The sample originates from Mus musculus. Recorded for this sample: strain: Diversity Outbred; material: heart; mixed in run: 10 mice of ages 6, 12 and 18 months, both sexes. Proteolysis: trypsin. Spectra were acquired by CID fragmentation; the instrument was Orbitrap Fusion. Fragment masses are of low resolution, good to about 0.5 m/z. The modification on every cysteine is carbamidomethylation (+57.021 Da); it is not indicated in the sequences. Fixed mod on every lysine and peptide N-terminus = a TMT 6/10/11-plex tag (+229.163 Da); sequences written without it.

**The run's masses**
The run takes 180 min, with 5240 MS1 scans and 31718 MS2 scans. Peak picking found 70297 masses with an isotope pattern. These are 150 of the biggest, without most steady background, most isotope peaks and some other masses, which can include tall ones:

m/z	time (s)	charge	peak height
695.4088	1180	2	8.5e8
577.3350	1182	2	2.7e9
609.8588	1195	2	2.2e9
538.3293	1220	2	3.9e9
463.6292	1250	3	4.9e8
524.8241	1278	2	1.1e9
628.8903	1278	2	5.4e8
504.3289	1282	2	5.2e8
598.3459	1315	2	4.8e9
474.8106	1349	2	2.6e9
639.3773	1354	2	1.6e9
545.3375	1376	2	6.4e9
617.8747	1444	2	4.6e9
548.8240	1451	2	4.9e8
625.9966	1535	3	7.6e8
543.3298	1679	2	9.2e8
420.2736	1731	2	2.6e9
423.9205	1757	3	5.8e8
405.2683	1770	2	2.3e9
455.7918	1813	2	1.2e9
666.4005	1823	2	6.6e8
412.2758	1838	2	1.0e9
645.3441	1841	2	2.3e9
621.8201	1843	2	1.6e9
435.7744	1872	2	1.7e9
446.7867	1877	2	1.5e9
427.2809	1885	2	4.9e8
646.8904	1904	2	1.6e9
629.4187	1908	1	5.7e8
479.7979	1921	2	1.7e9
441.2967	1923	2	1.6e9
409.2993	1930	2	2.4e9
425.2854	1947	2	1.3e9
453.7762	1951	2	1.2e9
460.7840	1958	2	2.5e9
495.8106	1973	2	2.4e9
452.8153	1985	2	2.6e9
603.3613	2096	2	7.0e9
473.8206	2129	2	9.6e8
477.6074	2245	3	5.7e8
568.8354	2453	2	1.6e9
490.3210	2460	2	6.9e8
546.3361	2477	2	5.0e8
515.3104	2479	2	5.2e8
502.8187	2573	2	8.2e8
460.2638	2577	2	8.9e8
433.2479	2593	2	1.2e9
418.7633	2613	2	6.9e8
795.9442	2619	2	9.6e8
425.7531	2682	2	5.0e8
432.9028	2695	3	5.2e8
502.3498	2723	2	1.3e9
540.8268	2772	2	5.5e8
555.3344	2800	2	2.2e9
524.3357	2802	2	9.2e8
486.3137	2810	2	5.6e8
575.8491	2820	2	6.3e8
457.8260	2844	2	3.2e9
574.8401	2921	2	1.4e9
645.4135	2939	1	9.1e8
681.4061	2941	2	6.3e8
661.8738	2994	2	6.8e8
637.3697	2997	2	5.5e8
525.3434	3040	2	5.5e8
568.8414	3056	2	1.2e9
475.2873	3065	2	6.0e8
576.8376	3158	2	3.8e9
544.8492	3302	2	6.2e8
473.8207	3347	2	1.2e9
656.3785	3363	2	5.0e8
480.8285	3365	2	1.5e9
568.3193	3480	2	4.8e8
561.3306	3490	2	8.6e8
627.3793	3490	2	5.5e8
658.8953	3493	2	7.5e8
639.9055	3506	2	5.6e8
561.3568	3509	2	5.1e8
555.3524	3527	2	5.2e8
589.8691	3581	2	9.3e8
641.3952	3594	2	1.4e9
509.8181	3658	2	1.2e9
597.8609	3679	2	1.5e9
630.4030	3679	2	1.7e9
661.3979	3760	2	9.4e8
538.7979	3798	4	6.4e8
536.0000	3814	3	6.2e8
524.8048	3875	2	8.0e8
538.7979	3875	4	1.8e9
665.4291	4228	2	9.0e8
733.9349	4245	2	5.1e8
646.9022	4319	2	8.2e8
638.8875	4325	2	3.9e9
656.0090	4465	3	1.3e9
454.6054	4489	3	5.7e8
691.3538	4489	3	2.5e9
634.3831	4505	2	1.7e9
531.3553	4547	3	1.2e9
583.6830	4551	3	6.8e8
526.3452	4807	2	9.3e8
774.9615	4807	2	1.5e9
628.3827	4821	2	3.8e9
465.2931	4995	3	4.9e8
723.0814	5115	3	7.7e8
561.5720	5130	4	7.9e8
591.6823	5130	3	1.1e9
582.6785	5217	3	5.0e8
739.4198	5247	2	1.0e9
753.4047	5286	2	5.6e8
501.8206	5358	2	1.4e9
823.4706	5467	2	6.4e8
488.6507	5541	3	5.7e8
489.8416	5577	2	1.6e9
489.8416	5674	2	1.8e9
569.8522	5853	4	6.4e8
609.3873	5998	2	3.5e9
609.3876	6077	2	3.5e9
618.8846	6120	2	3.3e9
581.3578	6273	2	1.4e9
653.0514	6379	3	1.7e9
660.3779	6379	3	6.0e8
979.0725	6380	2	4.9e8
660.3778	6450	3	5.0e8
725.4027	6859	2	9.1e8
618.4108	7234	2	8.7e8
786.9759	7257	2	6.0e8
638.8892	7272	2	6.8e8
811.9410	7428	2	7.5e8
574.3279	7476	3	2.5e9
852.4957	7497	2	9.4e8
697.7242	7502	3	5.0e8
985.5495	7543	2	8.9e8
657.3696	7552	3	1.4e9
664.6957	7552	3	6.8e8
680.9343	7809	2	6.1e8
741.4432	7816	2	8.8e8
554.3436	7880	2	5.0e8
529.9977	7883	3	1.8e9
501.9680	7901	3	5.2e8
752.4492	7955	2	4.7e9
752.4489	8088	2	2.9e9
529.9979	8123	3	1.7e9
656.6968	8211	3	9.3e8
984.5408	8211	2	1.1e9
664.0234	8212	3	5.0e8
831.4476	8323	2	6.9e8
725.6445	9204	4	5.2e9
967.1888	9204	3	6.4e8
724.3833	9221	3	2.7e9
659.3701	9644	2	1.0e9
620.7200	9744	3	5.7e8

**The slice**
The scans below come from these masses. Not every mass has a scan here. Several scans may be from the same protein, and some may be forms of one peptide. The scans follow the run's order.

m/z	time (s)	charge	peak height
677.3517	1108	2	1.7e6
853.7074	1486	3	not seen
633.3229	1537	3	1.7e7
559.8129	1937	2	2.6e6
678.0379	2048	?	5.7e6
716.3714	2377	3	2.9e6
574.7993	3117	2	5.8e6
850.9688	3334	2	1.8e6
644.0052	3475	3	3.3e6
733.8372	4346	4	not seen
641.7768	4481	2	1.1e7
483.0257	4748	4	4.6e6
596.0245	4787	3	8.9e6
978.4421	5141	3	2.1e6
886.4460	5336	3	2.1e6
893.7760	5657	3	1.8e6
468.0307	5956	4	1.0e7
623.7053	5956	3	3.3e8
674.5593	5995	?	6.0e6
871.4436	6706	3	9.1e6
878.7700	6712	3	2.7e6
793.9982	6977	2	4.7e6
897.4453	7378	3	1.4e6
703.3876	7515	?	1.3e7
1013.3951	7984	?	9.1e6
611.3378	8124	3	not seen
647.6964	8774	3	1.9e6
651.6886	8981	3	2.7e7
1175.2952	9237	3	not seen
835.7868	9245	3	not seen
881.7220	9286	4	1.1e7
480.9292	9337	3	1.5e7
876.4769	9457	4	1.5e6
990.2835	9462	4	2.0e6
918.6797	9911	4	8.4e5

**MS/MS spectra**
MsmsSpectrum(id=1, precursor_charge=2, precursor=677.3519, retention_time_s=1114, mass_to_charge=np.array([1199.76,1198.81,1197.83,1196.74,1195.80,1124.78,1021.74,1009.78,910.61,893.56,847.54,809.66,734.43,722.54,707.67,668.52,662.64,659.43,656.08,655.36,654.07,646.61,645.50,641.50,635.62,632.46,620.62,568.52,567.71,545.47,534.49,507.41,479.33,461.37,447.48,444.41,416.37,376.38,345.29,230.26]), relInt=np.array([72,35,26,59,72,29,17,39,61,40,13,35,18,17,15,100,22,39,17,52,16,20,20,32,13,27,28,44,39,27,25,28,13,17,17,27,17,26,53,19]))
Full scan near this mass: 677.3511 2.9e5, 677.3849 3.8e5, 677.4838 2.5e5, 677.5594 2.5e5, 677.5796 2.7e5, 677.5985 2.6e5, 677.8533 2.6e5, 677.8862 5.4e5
Call: GGYISGEQTGR [0.99]
From: Peroxisomal acyl-coenzyme A oxidase 3 (Acox3, Q9EPL9)
Assignments:
| m/z | ion |
|---|---|
| 444.41 | y4-NH3 |
| 461.37 | y4 |
| 479.33 | a3 |
| 507.41 | b3 |
| 534.49 | y10^2 |
| 620.62 | b4 |
| 668.52 | prec-H2O^2 |
| 707.67 | b5 |
| 734.43 | y7 |
| 847.54 | y8 |
| 893.56 | b7 |
| 1021.74 | b8 |

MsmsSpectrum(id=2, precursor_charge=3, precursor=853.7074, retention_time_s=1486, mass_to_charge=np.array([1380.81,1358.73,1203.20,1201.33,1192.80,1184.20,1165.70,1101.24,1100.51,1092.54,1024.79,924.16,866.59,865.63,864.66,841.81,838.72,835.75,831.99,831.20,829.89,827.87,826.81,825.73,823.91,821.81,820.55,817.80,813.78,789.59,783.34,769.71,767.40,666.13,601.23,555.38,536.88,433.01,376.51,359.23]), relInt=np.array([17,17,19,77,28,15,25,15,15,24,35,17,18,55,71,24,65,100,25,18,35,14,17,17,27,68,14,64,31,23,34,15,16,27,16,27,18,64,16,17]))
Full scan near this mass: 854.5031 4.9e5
Call: EQWNREEEEEEENSYSSR [0.90]
From: Serine/threonine/tyrosine-interacting-like protein 2 (Styxl2, Q148W8)
Assignments:
| m/z | ion |
|---|---|
| 359.23 | b1 |
| 536.88 | b6^2 |
| 601.23 | b7^2 |
| 666.13 | b8^2 |
| 924.16 | b12^2 |
| 1024.79 | b14^2 |
| 1100.51 | y9 |
| 1101.24 | y17^2 |
| 1184.20 | b17-H2O^2 |
| 1192.80 | b17^2 |
| 1201.33 | b7 |
| 1358.73 | y11 |

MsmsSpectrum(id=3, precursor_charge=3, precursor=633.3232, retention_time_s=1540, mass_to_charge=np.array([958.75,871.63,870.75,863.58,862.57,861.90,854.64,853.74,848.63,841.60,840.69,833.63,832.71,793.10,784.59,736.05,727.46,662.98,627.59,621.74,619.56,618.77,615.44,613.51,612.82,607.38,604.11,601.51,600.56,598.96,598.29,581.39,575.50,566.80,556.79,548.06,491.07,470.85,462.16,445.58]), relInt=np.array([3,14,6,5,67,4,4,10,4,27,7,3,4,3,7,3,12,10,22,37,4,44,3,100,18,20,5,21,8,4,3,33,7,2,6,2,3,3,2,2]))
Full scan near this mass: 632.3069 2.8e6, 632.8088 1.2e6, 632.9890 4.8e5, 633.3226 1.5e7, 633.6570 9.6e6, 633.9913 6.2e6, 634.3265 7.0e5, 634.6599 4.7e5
Call: none found

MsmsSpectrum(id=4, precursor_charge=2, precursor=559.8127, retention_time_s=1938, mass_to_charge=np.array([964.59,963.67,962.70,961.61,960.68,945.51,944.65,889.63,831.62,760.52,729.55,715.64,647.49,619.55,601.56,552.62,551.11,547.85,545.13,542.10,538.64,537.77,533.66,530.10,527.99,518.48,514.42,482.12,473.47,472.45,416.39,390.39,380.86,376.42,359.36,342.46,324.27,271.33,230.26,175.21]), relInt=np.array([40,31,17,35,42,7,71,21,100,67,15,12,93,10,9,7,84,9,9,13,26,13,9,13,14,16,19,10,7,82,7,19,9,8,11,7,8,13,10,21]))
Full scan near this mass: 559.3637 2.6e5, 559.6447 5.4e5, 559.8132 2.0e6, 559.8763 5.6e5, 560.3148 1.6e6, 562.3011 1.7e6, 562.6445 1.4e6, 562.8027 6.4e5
Call: CQELALR [0.99]
From: Transcriptional coactivator YAP1 (Yap1, P46938)
Assignments:
| m/z | ion |
|---|---|
| 175.21 | y1 |
| 271.33 | y2-NH3 |
| 342.46 | y3-NH3 |
| 359.36 | y3 |
| 390.39 | b1 |
| 472.45 | y4 |
| 473.47 | y4 M+1 |
| 518.48 | b2 |
| 551.11 | prec-H2O^2 |
| 601.56 | y5 |
| 619.55 | a3 |
| 647.49 | b3 |
| 729.55 | y6 |
| 760.52 | b4 |
| 831.62 | b5 |
| 944.65 | b6 |
| 945.51 | b6 M+1 |

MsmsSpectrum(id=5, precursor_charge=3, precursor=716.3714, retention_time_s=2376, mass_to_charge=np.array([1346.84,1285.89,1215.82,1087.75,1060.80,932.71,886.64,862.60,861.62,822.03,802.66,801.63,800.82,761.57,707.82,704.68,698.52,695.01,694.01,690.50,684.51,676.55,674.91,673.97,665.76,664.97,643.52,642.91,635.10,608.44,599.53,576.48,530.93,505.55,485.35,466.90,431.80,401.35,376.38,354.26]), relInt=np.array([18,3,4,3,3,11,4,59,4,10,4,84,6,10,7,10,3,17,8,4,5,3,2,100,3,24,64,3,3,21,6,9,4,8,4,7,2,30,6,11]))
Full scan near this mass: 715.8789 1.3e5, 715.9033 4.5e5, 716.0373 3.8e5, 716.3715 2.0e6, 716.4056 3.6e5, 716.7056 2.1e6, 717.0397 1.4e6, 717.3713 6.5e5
Call: CSVNATPQQMPQAEK [0.99]
From: Presequence protease, mitochondrial (Pitrm1, Q8K411)
Assignments:
| m/z | ion |
|---|---|
| 376.38 | y1 |
| 401.35 | y5^2 |
| 466.90 | y6^2 |
| 505.55 | y2 |
| 530.93 | y7^2 |
| 576.48 | y3 or b3 |
| 599.53 | b9-H2O^2 |
| 608.44 | b9^2 |
| 643.52 | y9^2 |
| 664.97 | b10-H2O^2 |
| 673.97 | b10^2 |
| 690.50 | b4 |
| 694.01 | y10^2 |
| 704.68 | y4 |
| 761.57 | b5 |
| 801.63 | y5 |
| 802.66 | y5 M+1 |
| 822.03 | b13^2 |
| 862.60 | b6 |
| 886.64 | b14^2 |
| 932.71 | y6 |
| 1060.80 | y7 |
| 1087.75 | b8 |
| 1215.82 | b9 |
| 1285.89 | y9 |
| 1346.84 | b10 |

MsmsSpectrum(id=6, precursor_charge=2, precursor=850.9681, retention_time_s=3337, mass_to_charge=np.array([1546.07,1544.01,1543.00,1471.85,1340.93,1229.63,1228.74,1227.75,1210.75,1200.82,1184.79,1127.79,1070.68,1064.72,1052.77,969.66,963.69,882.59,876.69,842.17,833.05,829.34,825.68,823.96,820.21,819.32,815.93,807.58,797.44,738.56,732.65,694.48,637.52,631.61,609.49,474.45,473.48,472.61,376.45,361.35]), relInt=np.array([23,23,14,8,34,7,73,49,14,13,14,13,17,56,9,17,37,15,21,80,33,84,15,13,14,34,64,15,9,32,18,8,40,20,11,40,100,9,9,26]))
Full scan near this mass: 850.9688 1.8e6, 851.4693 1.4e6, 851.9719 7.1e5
Call: MLYTSGSTGTPK [0.99]
From: Acetyl-coenzyme A synthetase 2-like, mitochondrial (Acss1, Q99NB1)
Assignments:
| m/z | ion |
|---|---|
| 361.35 | b1 |
| 376.45 | y1 |
| 473.48 | y2 |
| 609.49 | a3 |
| 631.61 | y4 |
| 637.52 | b3 |
| 732.65 | y5 |
| 738.56 | b4 |
| 807.58 | b5-H2O |
| 825.68 | b5 |
| 842.17 | prec-H2O^2 |
| 876.69 | y7 |
| 882.59 | b6 |
| 963.69 | y8 |
| 969.66 | b7 |
| 1052.77 | b8-H2O |
| 1064.72 | y9 |
| 1070.68 | b8 |
| 1127.79 | b9 |
| 1210.75 | b10-H2O or y10-NH3 |
| 1227.75 | y10 |
| 1228.74 | b10 |
| 1229.63 | b10 M+1 |
| 1340.93 | y11 |

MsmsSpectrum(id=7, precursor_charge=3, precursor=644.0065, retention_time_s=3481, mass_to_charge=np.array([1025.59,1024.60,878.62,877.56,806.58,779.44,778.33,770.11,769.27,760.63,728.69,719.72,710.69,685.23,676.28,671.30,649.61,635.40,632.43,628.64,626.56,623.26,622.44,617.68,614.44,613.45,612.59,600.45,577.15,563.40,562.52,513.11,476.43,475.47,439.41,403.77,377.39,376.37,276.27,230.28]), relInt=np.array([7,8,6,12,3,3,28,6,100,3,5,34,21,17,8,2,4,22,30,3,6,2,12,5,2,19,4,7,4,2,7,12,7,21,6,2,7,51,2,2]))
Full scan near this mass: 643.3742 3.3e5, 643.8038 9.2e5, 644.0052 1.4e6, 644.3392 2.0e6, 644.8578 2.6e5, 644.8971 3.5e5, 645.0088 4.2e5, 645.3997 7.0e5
Call: SMTQEAFQESSVK [0.99]
From: SUN domain-containing protein 2 (Sun2, Q8BJS4)
Assignments:
| m/z | ion |
|---|---|
| 376.37 | y1 |
| 377.39 | y1 M+1 |
| 439.41 | b6^2 |
| 475.47 | y2 |
| 476.43 | y2 M+1 |
| 513.11 | b7^2 |
| 562.52 | y3 |
| 563.40 | y3 M+1 |
| 577.15 | b8^2 |
| 632.43 | b9-H2O^2 or y4-NH3 |
| 649.61 | y4 |
| 685.23 | b10^2 |
| 719.72 | b11-H2O^2 |
| 728.69 | b11^2 |
| 760.63 | y5-H2O |
| 769.27 | b12-H2O^2 |
| 778.33 | b12^2 |
| 806.58 | b5 |
| 877.56 | b6 |
| 878.62 | b6 M+1 |
| 1024.60 | b7 |
| 1025.59 | b7 M+1 |

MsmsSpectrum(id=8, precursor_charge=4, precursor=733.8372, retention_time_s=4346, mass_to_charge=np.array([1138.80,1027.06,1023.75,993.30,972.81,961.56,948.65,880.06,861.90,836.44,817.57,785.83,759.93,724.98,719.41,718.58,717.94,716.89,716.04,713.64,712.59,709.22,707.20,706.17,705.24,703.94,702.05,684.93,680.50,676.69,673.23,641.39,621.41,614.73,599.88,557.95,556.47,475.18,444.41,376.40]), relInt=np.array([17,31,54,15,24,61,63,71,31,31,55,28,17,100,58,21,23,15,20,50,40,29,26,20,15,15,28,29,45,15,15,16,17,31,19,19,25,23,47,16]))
Call: VEYPVMYSTDPENGHM[Oxidation]FNCIQR [0.60]; other [0.40]
From: Glutathione S-transferase 3, mitochondrial (Mgst3, Q9CPU4), if the peptide is right
Assignments:
| m/z | ion |
|---|---|
| 621.41 | b3 |
| 706.17 | y17^3 |
| 718.58 | b4 |
| 759.93 | y12^2 |
| 817.57 | b5 or y13^2 |
| 948.65 | b6 |
| 993.30 | y16^2 |

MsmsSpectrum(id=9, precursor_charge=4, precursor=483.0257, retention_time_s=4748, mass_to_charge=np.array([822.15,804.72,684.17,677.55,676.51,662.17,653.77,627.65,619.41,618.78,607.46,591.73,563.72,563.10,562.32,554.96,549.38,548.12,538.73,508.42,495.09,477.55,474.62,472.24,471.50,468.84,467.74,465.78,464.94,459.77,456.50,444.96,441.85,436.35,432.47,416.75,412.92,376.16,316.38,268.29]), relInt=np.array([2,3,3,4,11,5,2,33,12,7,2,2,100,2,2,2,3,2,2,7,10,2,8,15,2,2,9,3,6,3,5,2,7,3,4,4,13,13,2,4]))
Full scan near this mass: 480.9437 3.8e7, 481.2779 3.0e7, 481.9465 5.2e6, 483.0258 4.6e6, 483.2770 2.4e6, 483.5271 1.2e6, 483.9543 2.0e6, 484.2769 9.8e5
Call: WFLQHRPQVGYIR [0.99]
From: Cartilage oligomeric matrix protein (Comp, Q9R0G6) (or a close relative)
Assignments:
| m/z | ion |
|---|---|
| 376.16 | y9^3 |
| 495.09 | y8^2 |
| 508.42 | y4 |
| 563.72 | y9^2 |
| 607.46 | y5 |
| 627.65 | y10^2 |
| 662.17 | b8^2 |
| 676.51 | b3 |
| 677.55 | b3 M+1 |
| 684.17 | y11^2 |
| 804.72 | b4 |

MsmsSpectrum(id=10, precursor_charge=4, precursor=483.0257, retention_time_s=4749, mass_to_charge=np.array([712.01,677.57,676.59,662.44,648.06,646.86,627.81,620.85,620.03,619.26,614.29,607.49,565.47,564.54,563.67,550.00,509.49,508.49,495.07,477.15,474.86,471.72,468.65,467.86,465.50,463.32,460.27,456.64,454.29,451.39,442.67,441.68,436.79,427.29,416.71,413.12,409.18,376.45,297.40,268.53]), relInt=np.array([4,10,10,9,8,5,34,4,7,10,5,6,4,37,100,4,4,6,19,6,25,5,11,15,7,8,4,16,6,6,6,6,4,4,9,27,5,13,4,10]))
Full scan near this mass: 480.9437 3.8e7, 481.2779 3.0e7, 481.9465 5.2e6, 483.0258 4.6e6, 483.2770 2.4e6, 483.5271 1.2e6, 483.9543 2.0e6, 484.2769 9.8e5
The same precursor as scan 9 and at about the same time. The peaks in common include scan 9's b3, y4, y5, y8^2, y9^2 and y10^2.
Call: WFLQHRPQVGYIR [0.90]
From: Cartilage oligomeric matrix protein (Comp, Q9R0G6) (or a close relative)
Assignments:
| m/z | ion |
|---|---|
| 416.71 | y7^2 |
| 451.39 | y3 |
| 456.64 | y11^3 |
| 474.86 | b9^3 |
| 495.07 | y8^2 |
| 508.49 | y4 |
| 563.67 | y9^2 |
| 607.49 | y5 |
| 627.81 | y10^2 |
| 676.59 | b3 |

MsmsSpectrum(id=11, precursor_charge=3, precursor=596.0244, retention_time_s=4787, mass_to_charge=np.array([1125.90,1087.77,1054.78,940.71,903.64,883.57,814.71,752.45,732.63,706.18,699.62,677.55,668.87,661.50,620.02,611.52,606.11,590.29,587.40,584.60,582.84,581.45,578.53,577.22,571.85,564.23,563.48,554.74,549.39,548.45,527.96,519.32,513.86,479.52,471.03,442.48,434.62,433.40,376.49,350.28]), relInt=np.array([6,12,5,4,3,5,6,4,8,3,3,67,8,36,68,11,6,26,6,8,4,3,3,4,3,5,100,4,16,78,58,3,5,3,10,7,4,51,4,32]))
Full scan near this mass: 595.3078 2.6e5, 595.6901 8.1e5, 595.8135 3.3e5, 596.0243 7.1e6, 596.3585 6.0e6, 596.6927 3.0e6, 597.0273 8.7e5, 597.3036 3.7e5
Call: RVVDALGNAIDGK [0.99]
From: ATP synthase F(1) complex subunit alpha, mitochondrial (Atp5f1a, Q03265)
Assignments:
| m/z | ion |
|---|---|
| 350.28 | b4^2 |
| 376.49 | y1 |
| 433.40 | y2 |
| 442.48 | b6^2 |
| 471.03 | b7^2 |
| 527.96 | b8^2 |
| 548.45 | y3 |
| 549.39 | y3 M+1 |
| 563.48 | b9^2 |
| 584.60 | b3 |
| 590.29 | prec-H2O^3 |
| 620.02 | b10^2 |
| 661.50 | y4 |
| 668.87 | b11-H2O^2 or b11-NH3^2 |
| 677.55 | b11^2 |
| 699.62 | b4 |
| 706.18 | b12^2 |
| 732.63 | y5 |
| 883.57 | b6 |
| 903.64 | y7 |
| 940.71 | b7 |
| 1054.78 | b8 |
| 1087.77 | y9 |
| 1125.90 | b9 |

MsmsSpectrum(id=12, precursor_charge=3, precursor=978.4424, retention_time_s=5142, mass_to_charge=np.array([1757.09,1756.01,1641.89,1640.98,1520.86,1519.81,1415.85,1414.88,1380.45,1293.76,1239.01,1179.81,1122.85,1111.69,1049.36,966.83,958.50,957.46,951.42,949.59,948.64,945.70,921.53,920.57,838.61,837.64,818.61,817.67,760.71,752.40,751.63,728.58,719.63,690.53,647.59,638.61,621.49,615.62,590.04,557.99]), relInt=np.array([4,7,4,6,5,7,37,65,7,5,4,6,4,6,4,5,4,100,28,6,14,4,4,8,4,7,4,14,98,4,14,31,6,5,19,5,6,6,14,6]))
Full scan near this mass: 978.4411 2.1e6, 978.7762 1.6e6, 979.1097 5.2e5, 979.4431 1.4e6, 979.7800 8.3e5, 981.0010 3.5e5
Call: VEYPVMYSTDPEN[Deamidated]GHM[Oxidation]FNCIQR [0.90]
From: Glutathione S-transferase 3, mitochondrial (Mgst3, Q9CPU4)
Assignments:
| m/z | ion |
|---|---|
| 590.04 | y9^2 |
| 621.49 | b3 |
| 647.59 | y10^2 |
| 690.53 | y5 |
| 751.63 | y12-H2O^2 |
| 760.71 | y12^2 |
| 817.67 | b5 |
| 818.61 | b5 M+1 |
| 837.64 | y6 |
| 838.61 | y6 M+1 |
| 948.64 | b6 |
| 949.59 | b6 M+1 |
| 1049.36 | b16^2 |
| 1111.69 | b7 |
| 1122.85 | b17^2 |
| 1179.81 | b18^2 |
| 1293.76 | y10 |
| 1380.45 | b21^2 |
| 1414.88 | b10 |
| 1415.85 | b10 M+1 |
| 1519.81 | y12 |
| 1520.86 | y12 M+1 |
| 1640.98 | b12 |
| 1641.89 | b12 M+1 |
| 1756.01 | b13 |
| 1757.09 | b13 M+1 |

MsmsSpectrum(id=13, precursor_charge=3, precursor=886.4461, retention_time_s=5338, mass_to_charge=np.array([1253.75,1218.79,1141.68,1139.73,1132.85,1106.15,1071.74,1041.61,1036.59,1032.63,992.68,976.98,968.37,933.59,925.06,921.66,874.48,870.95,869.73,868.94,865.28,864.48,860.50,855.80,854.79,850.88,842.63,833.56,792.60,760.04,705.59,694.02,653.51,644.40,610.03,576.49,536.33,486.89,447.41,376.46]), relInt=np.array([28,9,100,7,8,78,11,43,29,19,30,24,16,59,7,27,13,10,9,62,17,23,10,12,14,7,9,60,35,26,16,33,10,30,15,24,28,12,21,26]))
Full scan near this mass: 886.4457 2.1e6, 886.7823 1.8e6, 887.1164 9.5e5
Call: NHYQAEVFSVNFAESEEAK [0.99]
From: Alpha-1-antitrypsin 1-4 (Serpina1d, Q00897) (or a close relative)
Assignments:
| m/z | ion |
|---|---|
| 376.46 | y1 |
| 447.41 | y2 |
| 486.89 | b6^2 |
| 576.49 | y3 |
| 610.03 | b8^2 |
| 644.40 | b3 |
| 653.51 | b9^2 |
| 694.02 | b10-H2O^2 |
| 705.59 | y4 |
| 760.04 | b11^2 |
| 792.60 | y5 |
| 833.56 | b12^2 |
| 868.94 | b13^2 |
| 921.66 | y6 |
| 933.59 | b14^2 |
| 976.98 | b15^2 |
| 992.68 | y7 |
| 1032.63 | b16-H2O^2 |
| 1041.61 | b16^2 |
| 1071.74 | b7 |
| 1106.15 | b17^2 |
| 1132.85 | b18-H2O^2 |
| 1139.73 | y8 |
| 1141.68 | b18^2 |
| 1218.79 | b8 |
| 1253.75 | y9 |

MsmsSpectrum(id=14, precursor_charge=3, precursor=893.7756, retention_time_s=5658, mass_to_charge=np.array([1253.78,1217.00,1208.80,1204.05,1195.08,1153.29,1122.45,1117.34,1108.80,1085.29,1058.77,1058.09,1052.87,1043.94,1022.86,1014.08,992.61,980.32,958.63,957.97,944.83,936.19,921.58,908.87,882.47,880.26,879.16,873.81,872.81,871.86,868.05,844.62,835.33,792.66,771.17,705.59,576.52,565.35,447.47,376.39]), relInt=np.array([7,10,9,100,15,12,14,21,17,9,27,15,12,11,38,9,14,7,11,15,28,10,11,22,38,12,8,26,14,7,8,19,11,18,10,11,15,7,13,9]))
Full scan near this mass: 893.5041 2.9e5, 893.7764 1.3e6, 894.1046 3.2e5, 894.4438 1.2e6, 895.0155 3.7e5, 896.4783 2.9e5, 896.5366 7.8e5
Against scan 13, this peptide measures about 21.99 Da heavier. Recurring here: scan 13's y1, y2, y3, y4, y5, y6, y7 and y9. Moved by the same mass, divided by the ion's charge: that scan's b11^2 to 771.17, b12^2 to 844.62, b13^2 to 880.26, b14^2 to 944.83, b16^2 to 1052.87.
Call: NHYQAEVFSVNFAESEEAK + a sodium ion in place of a proton (+21.982 Da) (site open) [0.90]
From: Alpha-1-antitrypsin 1-4 (Serpina1d, Q00897) (or a close relative)
Assignments:
| m/z | ion |
|---|---|
| 376.39 | y1 |
| 447.47 | y2 |
| 576.52 | y3 |
| 705.59 | y4 |
| 771.17 | b11^2 |
| 792.66 | y5 |
| 844.62 | b12^2 |
| 880.26 | b13^2 |
| 921.58 | y6 |
| 944.83 | b14^2 |
| 992.61 | y7 |
| 1052.87 | b16^2 |
| 1117.34 | b17^2 |
| 1253.78 | y9 |

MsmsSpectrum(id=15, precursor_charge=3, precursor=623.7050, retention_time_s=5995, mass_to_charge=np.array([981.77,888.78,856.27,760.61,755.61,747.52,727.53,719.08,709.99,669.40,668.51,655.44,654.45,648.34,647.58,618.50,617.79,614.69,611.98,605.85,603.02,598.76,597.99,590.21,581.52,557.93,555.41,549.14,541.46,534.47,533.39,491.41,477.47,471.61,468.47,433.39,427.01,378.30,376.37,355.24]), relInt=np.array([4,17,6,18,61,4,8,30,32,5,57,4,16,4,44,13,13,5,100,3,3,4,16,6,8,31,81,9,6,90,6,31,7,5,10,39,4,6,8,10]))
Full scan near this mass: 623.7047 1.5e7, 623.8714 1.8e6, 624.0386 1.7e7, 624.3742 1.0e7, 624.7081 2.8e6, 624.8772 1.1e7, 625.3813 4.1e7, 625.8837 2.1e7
Call: QLFHPEQLITGK [0.99]
From: Tubulin alpha-1A chain (Tuba1a, P68369) (or a close relative)
Assignments:
| m/z | ion |
|---|---|
| 376.37 | y1 |
| 378.30 | b4^2 |
| 427.01 | b5^2 |
| 433.39 | y2 |
| 491.41 | b6^2 |
| 534.47 | y3 |
| 549.14 | y8-H2O^2 |
| 555.41 | b7^2 |
| 557.93 | y8^2 |
| 603.02 | b8-H2O^2 |
| 611.98 | b8^2 |
| 618.50 | b3 |
| 647.58 | y4 |
| 668.51 | b9^2 |
| 709.99 | b10-H2O^2 |
| 719.08 | b10^2 |
| 727.53 | a4 |
| 755.61 | b4 |
| 760.61 | y5 |
| 888.78 | y6 |
| 981.77 | b6 |

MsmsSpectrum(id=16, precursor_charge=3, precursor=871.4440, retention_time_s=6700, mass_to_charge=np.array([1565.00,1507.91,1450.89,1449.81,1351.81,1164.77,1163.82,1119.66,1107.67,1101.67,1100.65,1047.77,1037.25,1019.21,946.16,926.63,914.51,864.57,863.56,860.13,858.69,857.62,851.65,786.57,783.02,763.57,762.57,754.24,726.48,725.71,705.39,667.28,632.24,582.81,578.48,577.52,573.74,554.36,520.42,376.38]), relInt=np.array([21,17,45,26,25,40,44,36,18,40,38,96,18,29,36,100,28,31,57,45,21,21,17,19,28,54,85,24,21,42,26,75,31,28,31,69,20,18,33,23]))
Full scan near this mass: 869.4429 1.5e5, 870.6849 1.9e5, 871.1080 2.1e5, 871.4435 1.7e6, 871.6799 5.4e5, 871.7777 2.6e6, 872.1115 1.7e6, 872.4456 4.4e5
Call: GQIEEAGWSYVGGWTGQGGSK [0.99]
From: ATP-dependent 6-phosphofructokinase, muscle type (Pfkm, P47857)
Assignments:
| m/z | ion |
|---|---|
| 376.38 | y1 |
| 520.42 | y3 |
| 577.52 | y4 |
| 578.48 | y4 M+1 |
| 632.24 | y11^2 |
| 705.39 | y5 |
| 725.71 | b11^2 |
| 754.24 | b12^2 |
| 762.57 | y6 |
| 763.57 | y6 M+1 |
| 786.57 | b5 |
| 857.62 | b6 |
| 863.56 | y7 |
| 864.57 | y7 M+1 |
| 914.51 | b7 |
| 1100.65 | b8 |
| 1163.82 | y20^2 |
| 1449.81 | b11 |

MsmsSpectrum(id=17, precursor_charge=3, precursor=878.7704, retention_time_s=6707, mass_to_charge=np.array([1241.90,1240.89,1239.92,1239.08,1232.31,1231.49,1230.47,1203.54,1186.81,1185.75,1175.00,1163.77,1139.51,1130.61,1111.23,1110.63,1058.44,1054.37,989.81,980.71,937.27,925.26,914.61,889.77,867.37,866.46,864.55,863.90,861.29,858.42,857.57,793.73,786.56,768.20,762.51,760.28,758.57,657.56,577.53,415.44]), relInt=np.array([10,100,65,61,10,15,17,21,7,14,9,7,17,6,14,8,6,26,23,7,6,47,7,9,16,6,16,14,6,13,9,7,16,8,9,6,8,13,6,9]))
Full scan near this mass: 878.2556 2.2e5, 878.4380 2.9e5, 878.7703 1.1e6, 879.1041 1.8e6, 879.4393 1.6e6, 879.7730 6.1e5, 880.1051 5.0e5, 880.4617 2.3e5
Call: unidentified

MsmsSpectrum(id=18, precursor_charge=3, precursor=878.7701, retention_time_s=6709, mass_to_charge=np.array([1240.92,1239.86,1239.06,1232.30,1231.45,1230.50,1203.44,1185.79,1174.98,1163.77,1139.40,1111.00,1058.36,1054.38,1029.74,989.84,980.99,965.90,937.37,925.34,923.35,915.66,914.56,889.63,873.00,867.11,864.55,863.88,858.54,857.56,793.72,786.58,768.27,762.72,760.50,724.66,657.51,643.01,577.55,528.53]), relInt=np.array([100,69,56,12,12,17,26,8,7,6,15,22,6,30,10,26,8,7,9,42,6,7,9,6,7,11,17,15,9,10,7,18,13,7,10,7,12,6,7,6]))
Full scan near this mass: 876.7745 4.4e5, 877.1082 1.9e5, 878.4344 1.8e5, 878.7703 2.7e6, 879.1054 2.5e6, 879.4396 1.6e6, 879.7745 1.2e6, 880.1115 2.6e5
Call: no confident match

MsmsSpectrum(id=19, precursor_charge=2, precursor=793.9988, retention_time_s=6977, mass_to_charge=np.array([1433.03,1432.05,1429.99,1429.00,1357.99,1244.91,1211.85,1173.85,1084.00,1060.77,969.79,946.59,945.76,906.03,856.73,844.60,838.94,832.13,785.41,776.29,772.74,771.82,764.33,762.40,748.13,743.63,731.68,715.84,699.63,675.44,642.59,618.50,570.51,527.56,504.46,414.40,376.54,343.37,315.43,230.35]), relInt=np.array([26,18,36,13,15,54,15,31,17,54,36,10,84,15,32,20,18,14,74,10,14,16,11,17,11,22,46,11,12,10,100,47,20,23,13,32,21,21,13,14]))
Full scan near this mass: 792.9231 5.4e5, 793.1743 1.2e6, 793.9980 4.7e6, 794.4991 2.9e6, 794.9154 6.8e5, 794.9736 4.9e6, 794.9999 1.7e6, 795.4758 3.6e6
Call: IAIDTIINQK [0.65]; IAIDTILNQK [0.30]
From: ATP synthase F(1) complex subunit alpha, mitochondrial (Atp5f1a, Q03265)
Assignments (first sequence):
| m/z | ion |
|---|---|
| 315.43 | a1 |
| 343.37 | b1 |
| 376.54 | y1 |
| 414.40 | b2 |
| 504.46 | y2 |
| 527.56 | b3 |
| 618.50 | y3 |
| 642.59 | b4 |
| 731.68 | y4 |
| 743.63 | b5 |
| 785.41 | prec-H2O^2 |
| 844.60 | y5 |
| 856.73 | b6 |
| 945.76 | y6 |
| 946.59 | y6 M+1 |
| 969.79 | b7 |
| 1060.77 | y7 |
| 1173.85 | y8 |
| 1211.85 | b9 |
| 1244.91 | y9 |

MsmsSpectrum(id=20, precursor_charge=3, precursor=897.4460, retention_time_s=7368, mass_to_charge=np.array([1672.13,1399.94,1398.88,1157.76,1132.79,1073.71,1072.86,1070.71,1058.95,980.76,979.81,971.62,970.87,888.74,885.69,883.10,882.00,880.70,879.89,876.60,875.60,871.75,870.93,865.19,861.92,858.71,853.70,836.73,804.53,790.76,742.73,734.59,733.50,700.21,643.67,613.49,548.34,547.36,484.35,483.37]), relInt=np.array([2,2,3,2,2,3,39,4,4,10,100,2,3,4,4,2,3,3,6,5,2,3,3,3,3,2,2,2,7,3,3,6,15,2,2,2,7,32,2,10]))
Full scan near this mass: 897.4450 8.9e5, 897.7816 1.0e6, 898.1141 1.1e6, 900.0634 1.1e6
Call: GNVLEGGDVSGALCISQAWPGM[Oxidation]AR [0.90]
From: Acetyl-coenzyme A synthetase 2-like, mitochondrial (Acss1, Q99NB1)
Assignments:
| m/z | ion |
|---|---|
| 483.37 | b3-NH3 |
| 484.35 | b3-NH3 M+1 |
| 547.36 | y5 |
| 548.34 | y5 M+1 |
| 613.49 | b4 |
| 643.67 | b12^2 |
| 700.21 | b13^2 |
| 733.50 | y6 |
| 734.59 | y6 M+1 |
| 804.53 | y7 |
| 836.73 | b15^2 |
| 971.62 | b8 |
| 979.81 | b18^2 |
| 1070.71 | b9 |
| 1072.86 | b19^2 |
| 1132.79 | y10 |
| 1157.76 | b10 |
| 1398.88 | b13 |
| 1399.94 | b13 M+1 |

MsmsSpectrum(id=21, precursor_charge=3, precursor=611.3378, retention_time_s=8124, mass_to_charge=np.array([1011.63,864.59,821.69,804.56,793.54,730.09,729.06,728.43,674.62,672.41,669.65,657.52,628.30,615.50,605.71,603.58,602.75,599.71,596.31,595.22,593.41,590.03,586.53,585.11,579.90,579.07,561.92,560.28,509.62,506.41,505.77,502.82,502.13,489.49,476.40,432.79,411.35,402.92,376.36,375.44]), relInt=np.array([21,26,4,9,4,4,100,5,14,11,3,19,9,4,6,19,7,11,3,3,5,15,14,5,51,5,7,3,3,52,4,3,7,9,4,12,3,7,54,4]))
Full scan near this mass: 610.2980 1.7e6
Call: YEAEAAFFANLK [0.99]
From: cGMP-dependent protein kinase 1 (Prkg1, P0C605)
Assignments:
| m/z | ion |
|---|---|
| 376.36 | y1 |
| 411.35 | y5^2 |
| 432.79 | b6^2 |
| 489.49 | y2 |
| 506.41 | b7^2 |
| 579.90 | b8^2 |
| 586.53 | y3-NH3 |
| 593.41 | b3 |
| 603.58 | y3 |
| 615.50 | b9^2 |
| 657.52 | y4-NH3 |
| 672.41 | b10^2 |
| 674.62 | y4 |
| 729.06 | b11^2 |
| 793.54 | b5 |
| 804.56 | y5-NH3 |
| 821.69 | y5 |
| 864.59 | b6 |
| 1011.63 | b7 |

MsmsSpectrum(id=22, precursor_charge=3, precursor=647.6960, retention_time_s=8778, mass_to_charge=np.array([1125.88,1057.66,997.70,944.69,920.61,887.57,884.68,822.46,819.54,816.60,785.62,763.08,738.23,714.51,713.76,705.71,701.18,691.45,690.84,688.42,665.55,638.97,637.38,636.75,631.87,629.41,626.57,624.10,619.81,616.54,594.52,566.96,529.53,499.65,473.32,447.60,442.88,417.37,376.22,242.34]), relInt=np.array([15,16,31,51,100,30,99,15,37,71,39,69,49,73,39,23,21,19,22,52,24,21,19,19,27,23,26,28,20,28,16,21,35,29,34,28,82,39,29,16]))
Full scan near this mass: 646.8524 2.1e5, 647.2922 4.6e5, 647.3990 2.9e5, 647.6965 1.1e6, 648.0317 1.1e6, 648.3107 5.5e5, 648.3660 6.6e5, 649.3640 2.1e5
Call: NLWAAVLQQN[Deamidated]GVLER [0.85]; other [0.15]
From: Peroxisomal acyl-coenzyme A oxidase 3 (Acox3, Q9EPL9)
Assignments:
| m/z | ion |
|---|---|
| 417.37 | y3 |
| 499.65 | b7^2 |
| 529.53 | y9^2 |
| 626.57 | b3-NH3 |
| 688.42 | y6 |
| 713.76 | b11^2 |
| 714.51 | b4 |
| 763.08 | b12^2 |
| 785.62 | b5 |
| 816.60 | y7 |
| 819.54 | b13^2 |
| 884.68 | b6 |
| 944.69 | y8 |
| 997.70 | b7 |
| 1057.66 | y9 |
| 1125.88 | b8 |

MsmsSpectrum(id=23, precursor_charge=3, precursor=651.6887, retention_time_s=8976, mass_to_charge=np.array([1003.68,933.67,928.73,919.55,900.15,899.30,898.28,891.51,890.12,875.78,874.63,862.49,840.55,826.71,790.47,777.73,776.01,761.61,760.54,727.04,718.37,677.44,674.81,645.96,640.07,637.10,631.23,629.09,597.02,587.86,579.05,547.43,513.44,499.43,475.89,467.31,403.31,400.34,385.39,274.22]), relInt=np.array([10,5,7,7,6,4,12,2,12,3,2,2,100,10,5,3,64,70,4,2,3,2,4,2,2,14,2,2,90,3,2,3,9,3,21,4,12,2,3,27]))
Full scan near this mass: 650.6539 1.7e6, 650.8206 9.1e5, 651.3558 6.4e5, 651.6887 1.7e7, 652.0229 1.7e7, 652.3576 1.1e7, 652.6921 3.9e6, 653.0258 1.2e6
Call: AVFVDLEPTVIDEVR with a sodium ion in place of a proton (+21.982 Da) (unlocalised) [0.90]
From: Tubulin alpha-1A chain (Tuba1a, P68369) (or a close relative)
Assignments:
| m/z | ion |
|---|---|
| 274.22 | y2 |
| 385.39 | y3-H2O |
| 400.34 | b2 |
| 403.31 | y3 |
| 475.89 | y8^2 |
| 547.43 | b3 |
| 587.86 | y10-H2O^2 |
| 597.02 | y10^2 |
| 761.61 | b5 |
| 776.01 | b12^2 |
| 777.73 | y13^2 |
| 826.71 | y14^2 |
| 840.55 | b13^2 |
| 874.63 | b6 |
| 890.12 | b14^2 |
| 1003.68 | b7 |

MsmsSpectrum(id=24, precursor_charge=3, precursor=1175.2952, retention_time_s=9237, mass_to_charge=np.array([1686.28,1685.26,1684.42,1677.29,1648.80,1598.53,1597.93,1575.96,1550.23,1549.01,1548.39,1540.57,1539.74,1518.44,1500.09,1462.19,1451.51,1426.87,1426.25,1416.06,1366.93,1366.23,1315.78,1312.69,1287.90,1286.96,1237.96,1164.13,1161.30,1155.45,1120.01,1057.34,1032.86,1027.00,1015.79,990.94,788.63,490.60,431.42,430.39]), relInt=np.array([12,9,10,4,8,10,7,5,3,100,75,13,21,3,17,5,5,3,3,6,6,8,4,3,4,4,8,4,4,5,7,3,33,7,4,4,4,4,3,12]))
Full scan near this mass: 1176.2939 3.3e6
Call: TVPPAVTGVTFLSGGQSEEEASINLNAINK and a sodium ion in place of a proton (+21.982 Da), position not fixed by the fragments [0.40]; other [0.60]
From: Fructose-bisphosphate aldolase A (Aldoa, P05064), if the peptide is right
Assignments:
| m/z | ion |
|---|---|
| 430.39 | b2 |
| 431.42 | b2 M+1 |
| 490.60 | y2 |
| 788.63 | y5 |
| 990.94 | b18^2 |
| 1015.79 | y7 |
| 1120.01 | b20^2 |
| 1155.45 | b21^2 |
| 1416.06 | y11 |
| 1500.09 | b13 |

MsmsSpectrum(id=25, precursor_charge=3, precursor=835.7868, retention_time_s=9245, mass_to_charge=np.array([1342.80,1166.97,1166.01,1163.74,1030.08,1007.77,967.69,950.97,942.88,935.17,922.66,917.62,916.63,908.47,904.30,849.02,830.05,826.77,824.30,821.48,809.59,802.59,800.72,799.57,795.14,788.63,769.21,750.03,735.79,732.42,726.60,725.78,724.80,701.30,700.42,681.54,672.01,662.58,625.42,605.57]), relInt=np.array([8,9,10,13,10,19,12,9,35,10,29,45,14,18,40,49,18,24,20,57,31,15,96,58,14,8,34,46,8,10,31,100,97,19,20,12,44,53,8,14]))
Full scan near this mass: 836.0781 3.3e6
Call: MSLNLEPDNVGVVVFGNDK [0.90]
From: ATP synthase F(1) complex subunit alpha, mitochondrial (Atp5f1a, Q03265)
Assignments:
| m/z | ion |
|---|---|
| 605.57 | y3 |
| 662.58 | y4 |
| 672.01 | b10^2 |
| 700.42 | b11^2 |
| 750.03 | b12^2 |
| 788.63 | b5 |
| 795.14 | y13^2 |
| 799.57 | b13^2 |
| 809.59 | y5 |
| 830.05 | prec-H2O^3 |
| 849.02 | b14^2 |
| 908.47 | y6 |
| 917.62 | b6 |
| 922.66 | b15^2 |
| 950.97 | b16^2 |
| 1007.77 | y7 |
| 1163.74 | y9 |
| 1342.80 | b10 |

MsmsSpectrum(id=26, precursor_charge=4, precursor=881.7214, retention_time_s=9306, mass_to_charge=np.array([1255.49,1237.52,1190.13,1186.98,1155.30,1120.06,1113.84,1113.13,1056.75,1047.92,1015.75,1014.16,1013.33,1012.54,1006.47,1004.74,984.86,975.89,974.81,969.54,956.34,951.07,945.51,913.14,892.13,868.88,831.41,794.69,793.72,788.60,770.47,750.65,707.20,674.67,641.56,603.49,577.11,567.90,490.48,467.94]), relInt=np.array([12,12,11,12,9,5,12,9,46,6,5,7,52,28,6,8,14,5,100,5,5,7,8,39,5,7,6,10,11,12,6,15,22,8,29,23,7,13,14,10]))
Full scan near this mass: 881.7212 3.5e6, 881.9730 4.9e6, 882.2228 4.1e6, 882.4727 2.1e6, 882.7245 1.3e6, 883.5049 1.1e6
Call: TVPPAVTGVTFLSGGQSEEEASINLNAINK with a sodium ion in place of a proton (+21.982 Da) (unlocalised) [0.40]; other [0.60]
From: Fructose-bisphosphate aldolase A (Aldoa, P05064), if the peptide is right
Assignments:
| m/z | ion |
|---|---|
| 490.48 | y2 |
| 603.49 | y3 |
| 674.67 | y4 |
| 707.20 | b12^2 |
| 750.65 | b13^2 |
| 788.60 | y5 |
| 892.13 | y14^2 |
| 956.34 | y15^2 |
| 984.86 | y16^2 |
| 1013.33 | y17^2 |
| 1015.75 | y7 |
| 1056.75 | y18^2 |
| 1113.13 | y19^2 |
| 1155.30 | b21^2 |
| 1186.98 | y20^2 |
| 1237.52 | y21^2 |
| 1255.49 | b23^2 |

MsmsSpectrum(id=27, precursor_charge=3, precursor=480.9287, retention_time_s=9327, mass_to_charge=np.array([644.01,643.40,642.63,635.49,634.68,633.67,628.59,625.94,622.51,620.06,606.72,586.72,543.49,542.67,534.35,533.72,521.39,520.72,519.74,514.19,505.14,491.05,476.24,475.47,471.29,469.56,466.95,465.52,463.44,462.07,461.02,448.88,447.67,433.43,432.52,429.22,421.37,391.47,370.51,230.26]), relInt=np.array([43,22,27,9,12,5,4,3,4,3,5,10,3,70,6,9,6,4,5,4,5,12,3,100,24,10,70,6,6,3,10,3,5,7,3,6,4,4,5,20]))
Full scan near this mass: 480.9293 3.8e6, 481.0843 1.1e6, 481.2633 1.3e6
Call: QVEYGDSGK [0.85]; other [0.15]
From: Chloride channel accessory 4B (Clca4b, Q3UW98)
Assignments:
| m/z | ion |
|---|---|
| 433.43 | y2 |
| 533.72 | b8^2 or y8-H2O^2 |
| 542.67 | y8^2 |

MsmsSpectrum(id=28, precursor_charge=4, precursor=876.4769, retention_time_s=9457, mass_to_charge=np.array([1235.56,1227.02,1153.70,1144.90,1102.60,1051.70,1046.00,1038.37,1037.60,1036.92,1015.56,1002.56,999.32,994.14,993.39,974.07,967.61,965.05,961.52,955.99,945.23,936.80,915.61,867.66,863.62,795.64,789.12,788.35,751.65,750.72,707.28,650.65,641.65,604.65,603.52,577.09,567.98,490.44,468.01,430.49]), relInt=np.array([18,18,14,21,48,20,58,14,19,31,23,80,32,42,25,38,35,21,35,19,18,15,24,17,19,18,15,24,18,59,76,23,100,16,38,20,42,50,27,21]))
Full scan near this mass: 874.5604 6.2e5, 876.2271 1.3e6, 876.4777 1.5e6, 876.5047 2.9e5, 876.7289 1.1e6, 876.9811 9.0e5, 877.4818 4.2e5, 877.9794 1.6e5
Call: TVPPAVTGVTFLSGGQSEEEASINLNAINK picked at isotope +1 [0.80]; TVPPAVTGVTFLSGGQ[Deamidated]SEEEASINLNAINK [0.05]; other [0.15]
From: Fructose-bisphosphate aldolase A (Aldoa, P05064)
Assignments (first sequence):
| m/z | ion |
|---|---|
| 430.49 | b2 |
| 490.44 | y2 |
| 577.09 | b10^2 |
| 603.52 | y3 |
| 604.65 | y3 M+1 |
| 650.65 | b11^2 |
| 788.35 | y5 |
| 867.66 | a7 |
| 945.23 | y15^2 |
| 1015.56 | y7 |
| 1046.00 | y18^2 |
| 1051.70 | b9 |

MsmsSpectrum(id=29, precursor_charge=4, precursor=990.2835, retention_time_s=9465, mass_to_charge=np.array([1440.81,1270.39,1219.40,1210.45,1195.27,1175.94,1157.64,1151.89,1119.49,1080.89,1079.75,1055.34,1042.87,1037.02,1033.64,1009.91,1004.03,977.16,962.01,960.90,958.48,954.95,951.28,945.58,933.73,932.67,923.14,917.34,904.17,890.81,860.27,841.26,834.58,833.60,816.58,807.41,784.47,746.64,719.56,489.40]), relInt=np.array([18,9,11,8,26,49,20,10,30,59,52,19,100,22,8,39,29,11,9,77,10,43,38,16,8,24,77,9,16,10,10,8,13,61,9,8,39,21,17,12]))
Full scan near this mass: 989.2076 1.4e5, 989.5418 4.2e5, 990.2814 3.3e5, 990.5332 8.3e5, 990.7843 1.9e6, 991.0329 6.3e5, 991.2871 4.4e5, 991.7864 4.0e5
Call: SFQHLLQTLNRPDSELQLSTGNGLFVNN[Deamidated]DLK [0.80]; SFQHLLQTLNRPDSELQLSTGNGLFVN[Deamidated]NDLK [0.15]
From: Alpha-1-antitrypsin 1-4 (Serpina1d, Q00897) (or a close relative)
Assignments (first sequence):
| m/z | ion |
|---|---|
| 489.40 | y2 |
| 719.56 | y4 |
| 746.64 | b17^3 |
| 784.47 | b18^3 or b11^2 |
| 816.58 | y5-NH3 |
| 833.60 | y5 |
| 834.58 | y5 M+1 |
| 890.81 | b13^2 |
| 904.17 | b22^3 |
| 923.14 | b23^3 |
| 932.67 | y6 |
| 933.73 | y6 M+1 |
| 960.90 | b24^3 |
| 1009.91 | b25^3 |
| 1042.87 | b26^3 |
| 1055.34 | b16^2 |
| 1079.75 | y7 |
| 1080.89 | b27^3 |
| 1119.49 | b17^2 |
| 1157.64 | b29^3 |
| 1175.94 | b18^2 |
| 1195.27 | b30^3 |
| 1210.45 | b19-H2O^2 |
| 1219.40 | b19^2 |

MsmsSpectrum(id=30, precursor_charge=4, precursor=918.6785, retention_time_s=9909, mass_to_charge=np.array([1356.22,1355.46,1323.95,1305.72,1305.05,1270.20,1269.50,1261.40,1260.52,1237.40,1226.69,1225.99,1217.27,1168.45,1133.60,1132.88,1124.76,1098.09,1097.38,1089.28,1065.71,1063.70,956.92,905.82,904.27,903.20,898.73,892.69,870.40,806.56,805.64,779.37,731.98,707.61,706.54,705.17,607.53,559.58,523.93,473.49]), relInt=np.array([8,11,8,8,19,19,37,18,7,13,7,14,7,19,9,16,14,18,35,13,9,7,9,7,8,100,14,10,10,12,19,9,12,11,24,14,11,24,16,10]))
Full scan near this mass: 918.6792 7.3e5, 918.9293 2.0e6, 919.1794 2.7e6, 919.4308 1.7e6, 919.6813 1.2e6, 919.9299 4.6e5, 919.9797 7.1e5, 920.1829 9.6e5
Call: no confident match

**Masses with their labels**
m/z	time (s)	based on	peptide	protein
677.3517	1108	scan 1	GGYISGEQTGR	Acox3
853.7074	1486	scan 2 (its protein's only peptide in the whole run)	EQWNREEEEEEENSYSSR	Styxl2 (rests on one peptide)
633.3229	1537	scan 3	unknown	-
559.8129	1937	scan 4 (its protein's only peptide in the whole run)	CQELALR	Yap1 (rests on one peptide)
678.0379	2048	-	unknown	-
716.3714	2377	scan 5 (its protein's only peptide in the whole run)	CSVNATPQQMPQAEK	Pitrm1 (rests on one peptide)
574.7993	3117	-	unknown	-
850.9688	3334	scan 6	MLYTSGSTGTPK	Acss1
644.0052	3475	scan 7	SMTQEAFQESSVK	Sun2
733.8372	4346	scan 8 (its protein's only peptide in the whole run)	VEYPVMYSTDPENGHM[Oxidation]FNCIQR (uncertain)	Mgst3, if the peptide is right (rests on one peptide)
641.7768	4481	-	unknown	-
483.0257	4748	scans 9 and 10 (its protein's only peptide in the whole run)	WFLQHRPQVGYIR	Comp (or a close relative) (rests on one peptide)
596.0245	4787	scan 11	RVVDALGNAIDGK	Atp5f1a
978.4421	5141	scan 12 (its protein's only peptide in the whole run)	VEYPVMYSTDPEN[Deamidated]GHM[Oxidation]FNCIQR	Mgst3 (rests on one peptide)
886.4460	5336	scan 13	NHYQAEVFSVNFAESEEAK	Serpina1d (or a close relative)
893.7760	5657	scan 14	NHYQAEVFSVNFAESEEAK and a sodium ion in place of a proton (+21.982 Da), position not fixed by the fragments	Serpina1d (or a close relative)
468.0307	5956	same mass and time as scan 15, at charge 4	QLFHPEQLITGK	Tuba1a (or a close relative)
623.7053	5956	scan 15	QLFHPEQLITGK	Tuba1a (or a close relative)
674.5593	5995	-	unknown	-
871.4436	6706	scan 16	GQIEEAGWSYVGGWTGQGGSK	Pfkm
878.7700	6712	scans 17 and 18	unknown	-
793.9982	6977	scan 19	IAIDTIINQK (I or L uncertain)	Atp5f1a
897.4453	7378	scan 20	GNVLEGGDVSGALCISQAWPGM[Oxidation]AR	Acss1
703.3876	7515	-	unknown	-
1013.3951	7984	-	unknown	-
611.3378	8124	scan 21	YEAEAAFFANLK	Prkg1
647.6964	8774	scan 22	NLWAAVLQQN[Deamidated]GVLER	Acox3
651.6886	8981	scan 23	AVFVDLEPTVIDEVR + a sodium ion in place of a proton (+21.982 Da) (site open)	Tuba1a (or a close relative)
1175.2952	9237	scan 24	TVPPAVTGVTFLSGGQSEEEASINLNAINK with a sodium ion in place of a proton (+21.982 Da); the site is not settled (only a guess)	Aldoa, if the peptide is right
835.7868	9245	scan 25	MSLNLEPDNVGVVVFGNDK	Atp5f1a
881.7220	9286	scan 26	TVPPAVTGVTFLSGGQSEEEASINLNAINK plus a sodium ion in place of a proton (+21.982 Da), site not determined (only a guess)	Aldoa, if the peptide is right
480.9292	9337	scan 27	QVEYGDSGK	Clca4b
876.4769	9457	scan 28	TVPPAVTGVTFLSGGQSEEEASINLNAINK picked at isotope +1 (uncertain)	Aldoa
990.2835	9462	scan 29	SFQHLLQTLNRPDSELQLSTGNGLFVNN[Deamidated]DLK (site uncertain)	Serpina1d (or a close relative)
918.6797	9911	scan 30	unknown	-

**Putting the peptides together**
- Scans 1 and 22: 2 peptides of Peroxisomal acyl-coenzyme A oxidase 3 (Acox3, Q9EPL9). These scans cover residues 610-620 and 665-679 of its 700 residues.
- Scans 6 and 20: 2 peptides of Acetyl-coenzyme A synthetase 2-like, mitochondrial (Acss1, Q99NB1). These scans cover residues 284-295 and 478-501 of its 682 residues.
- Scans 11, 19 and 25: 3 peptides of ATP synthase F(1) complex subunit alpha, mitochondrial (Atp5f1a, Q03265). These scans cover residues 105-123, 149-161 and 221-230 of its 553 residues.
- Scans 13, 14 and 29: 2 peptides of Alpha-1-antitrypsin 1-4 (Serpina1d, Q00897). These scans cover residues 113-143 and 154-172 of its 413 residues. Each could also come from a close relative.
- Scans 15 and 23: 2 peptides of Tubulin alpha-1A chain (Tuba1a, P68369). These scans cover residues 65-79 and 85-96 of its 451 residues. Each could also come from a close relative.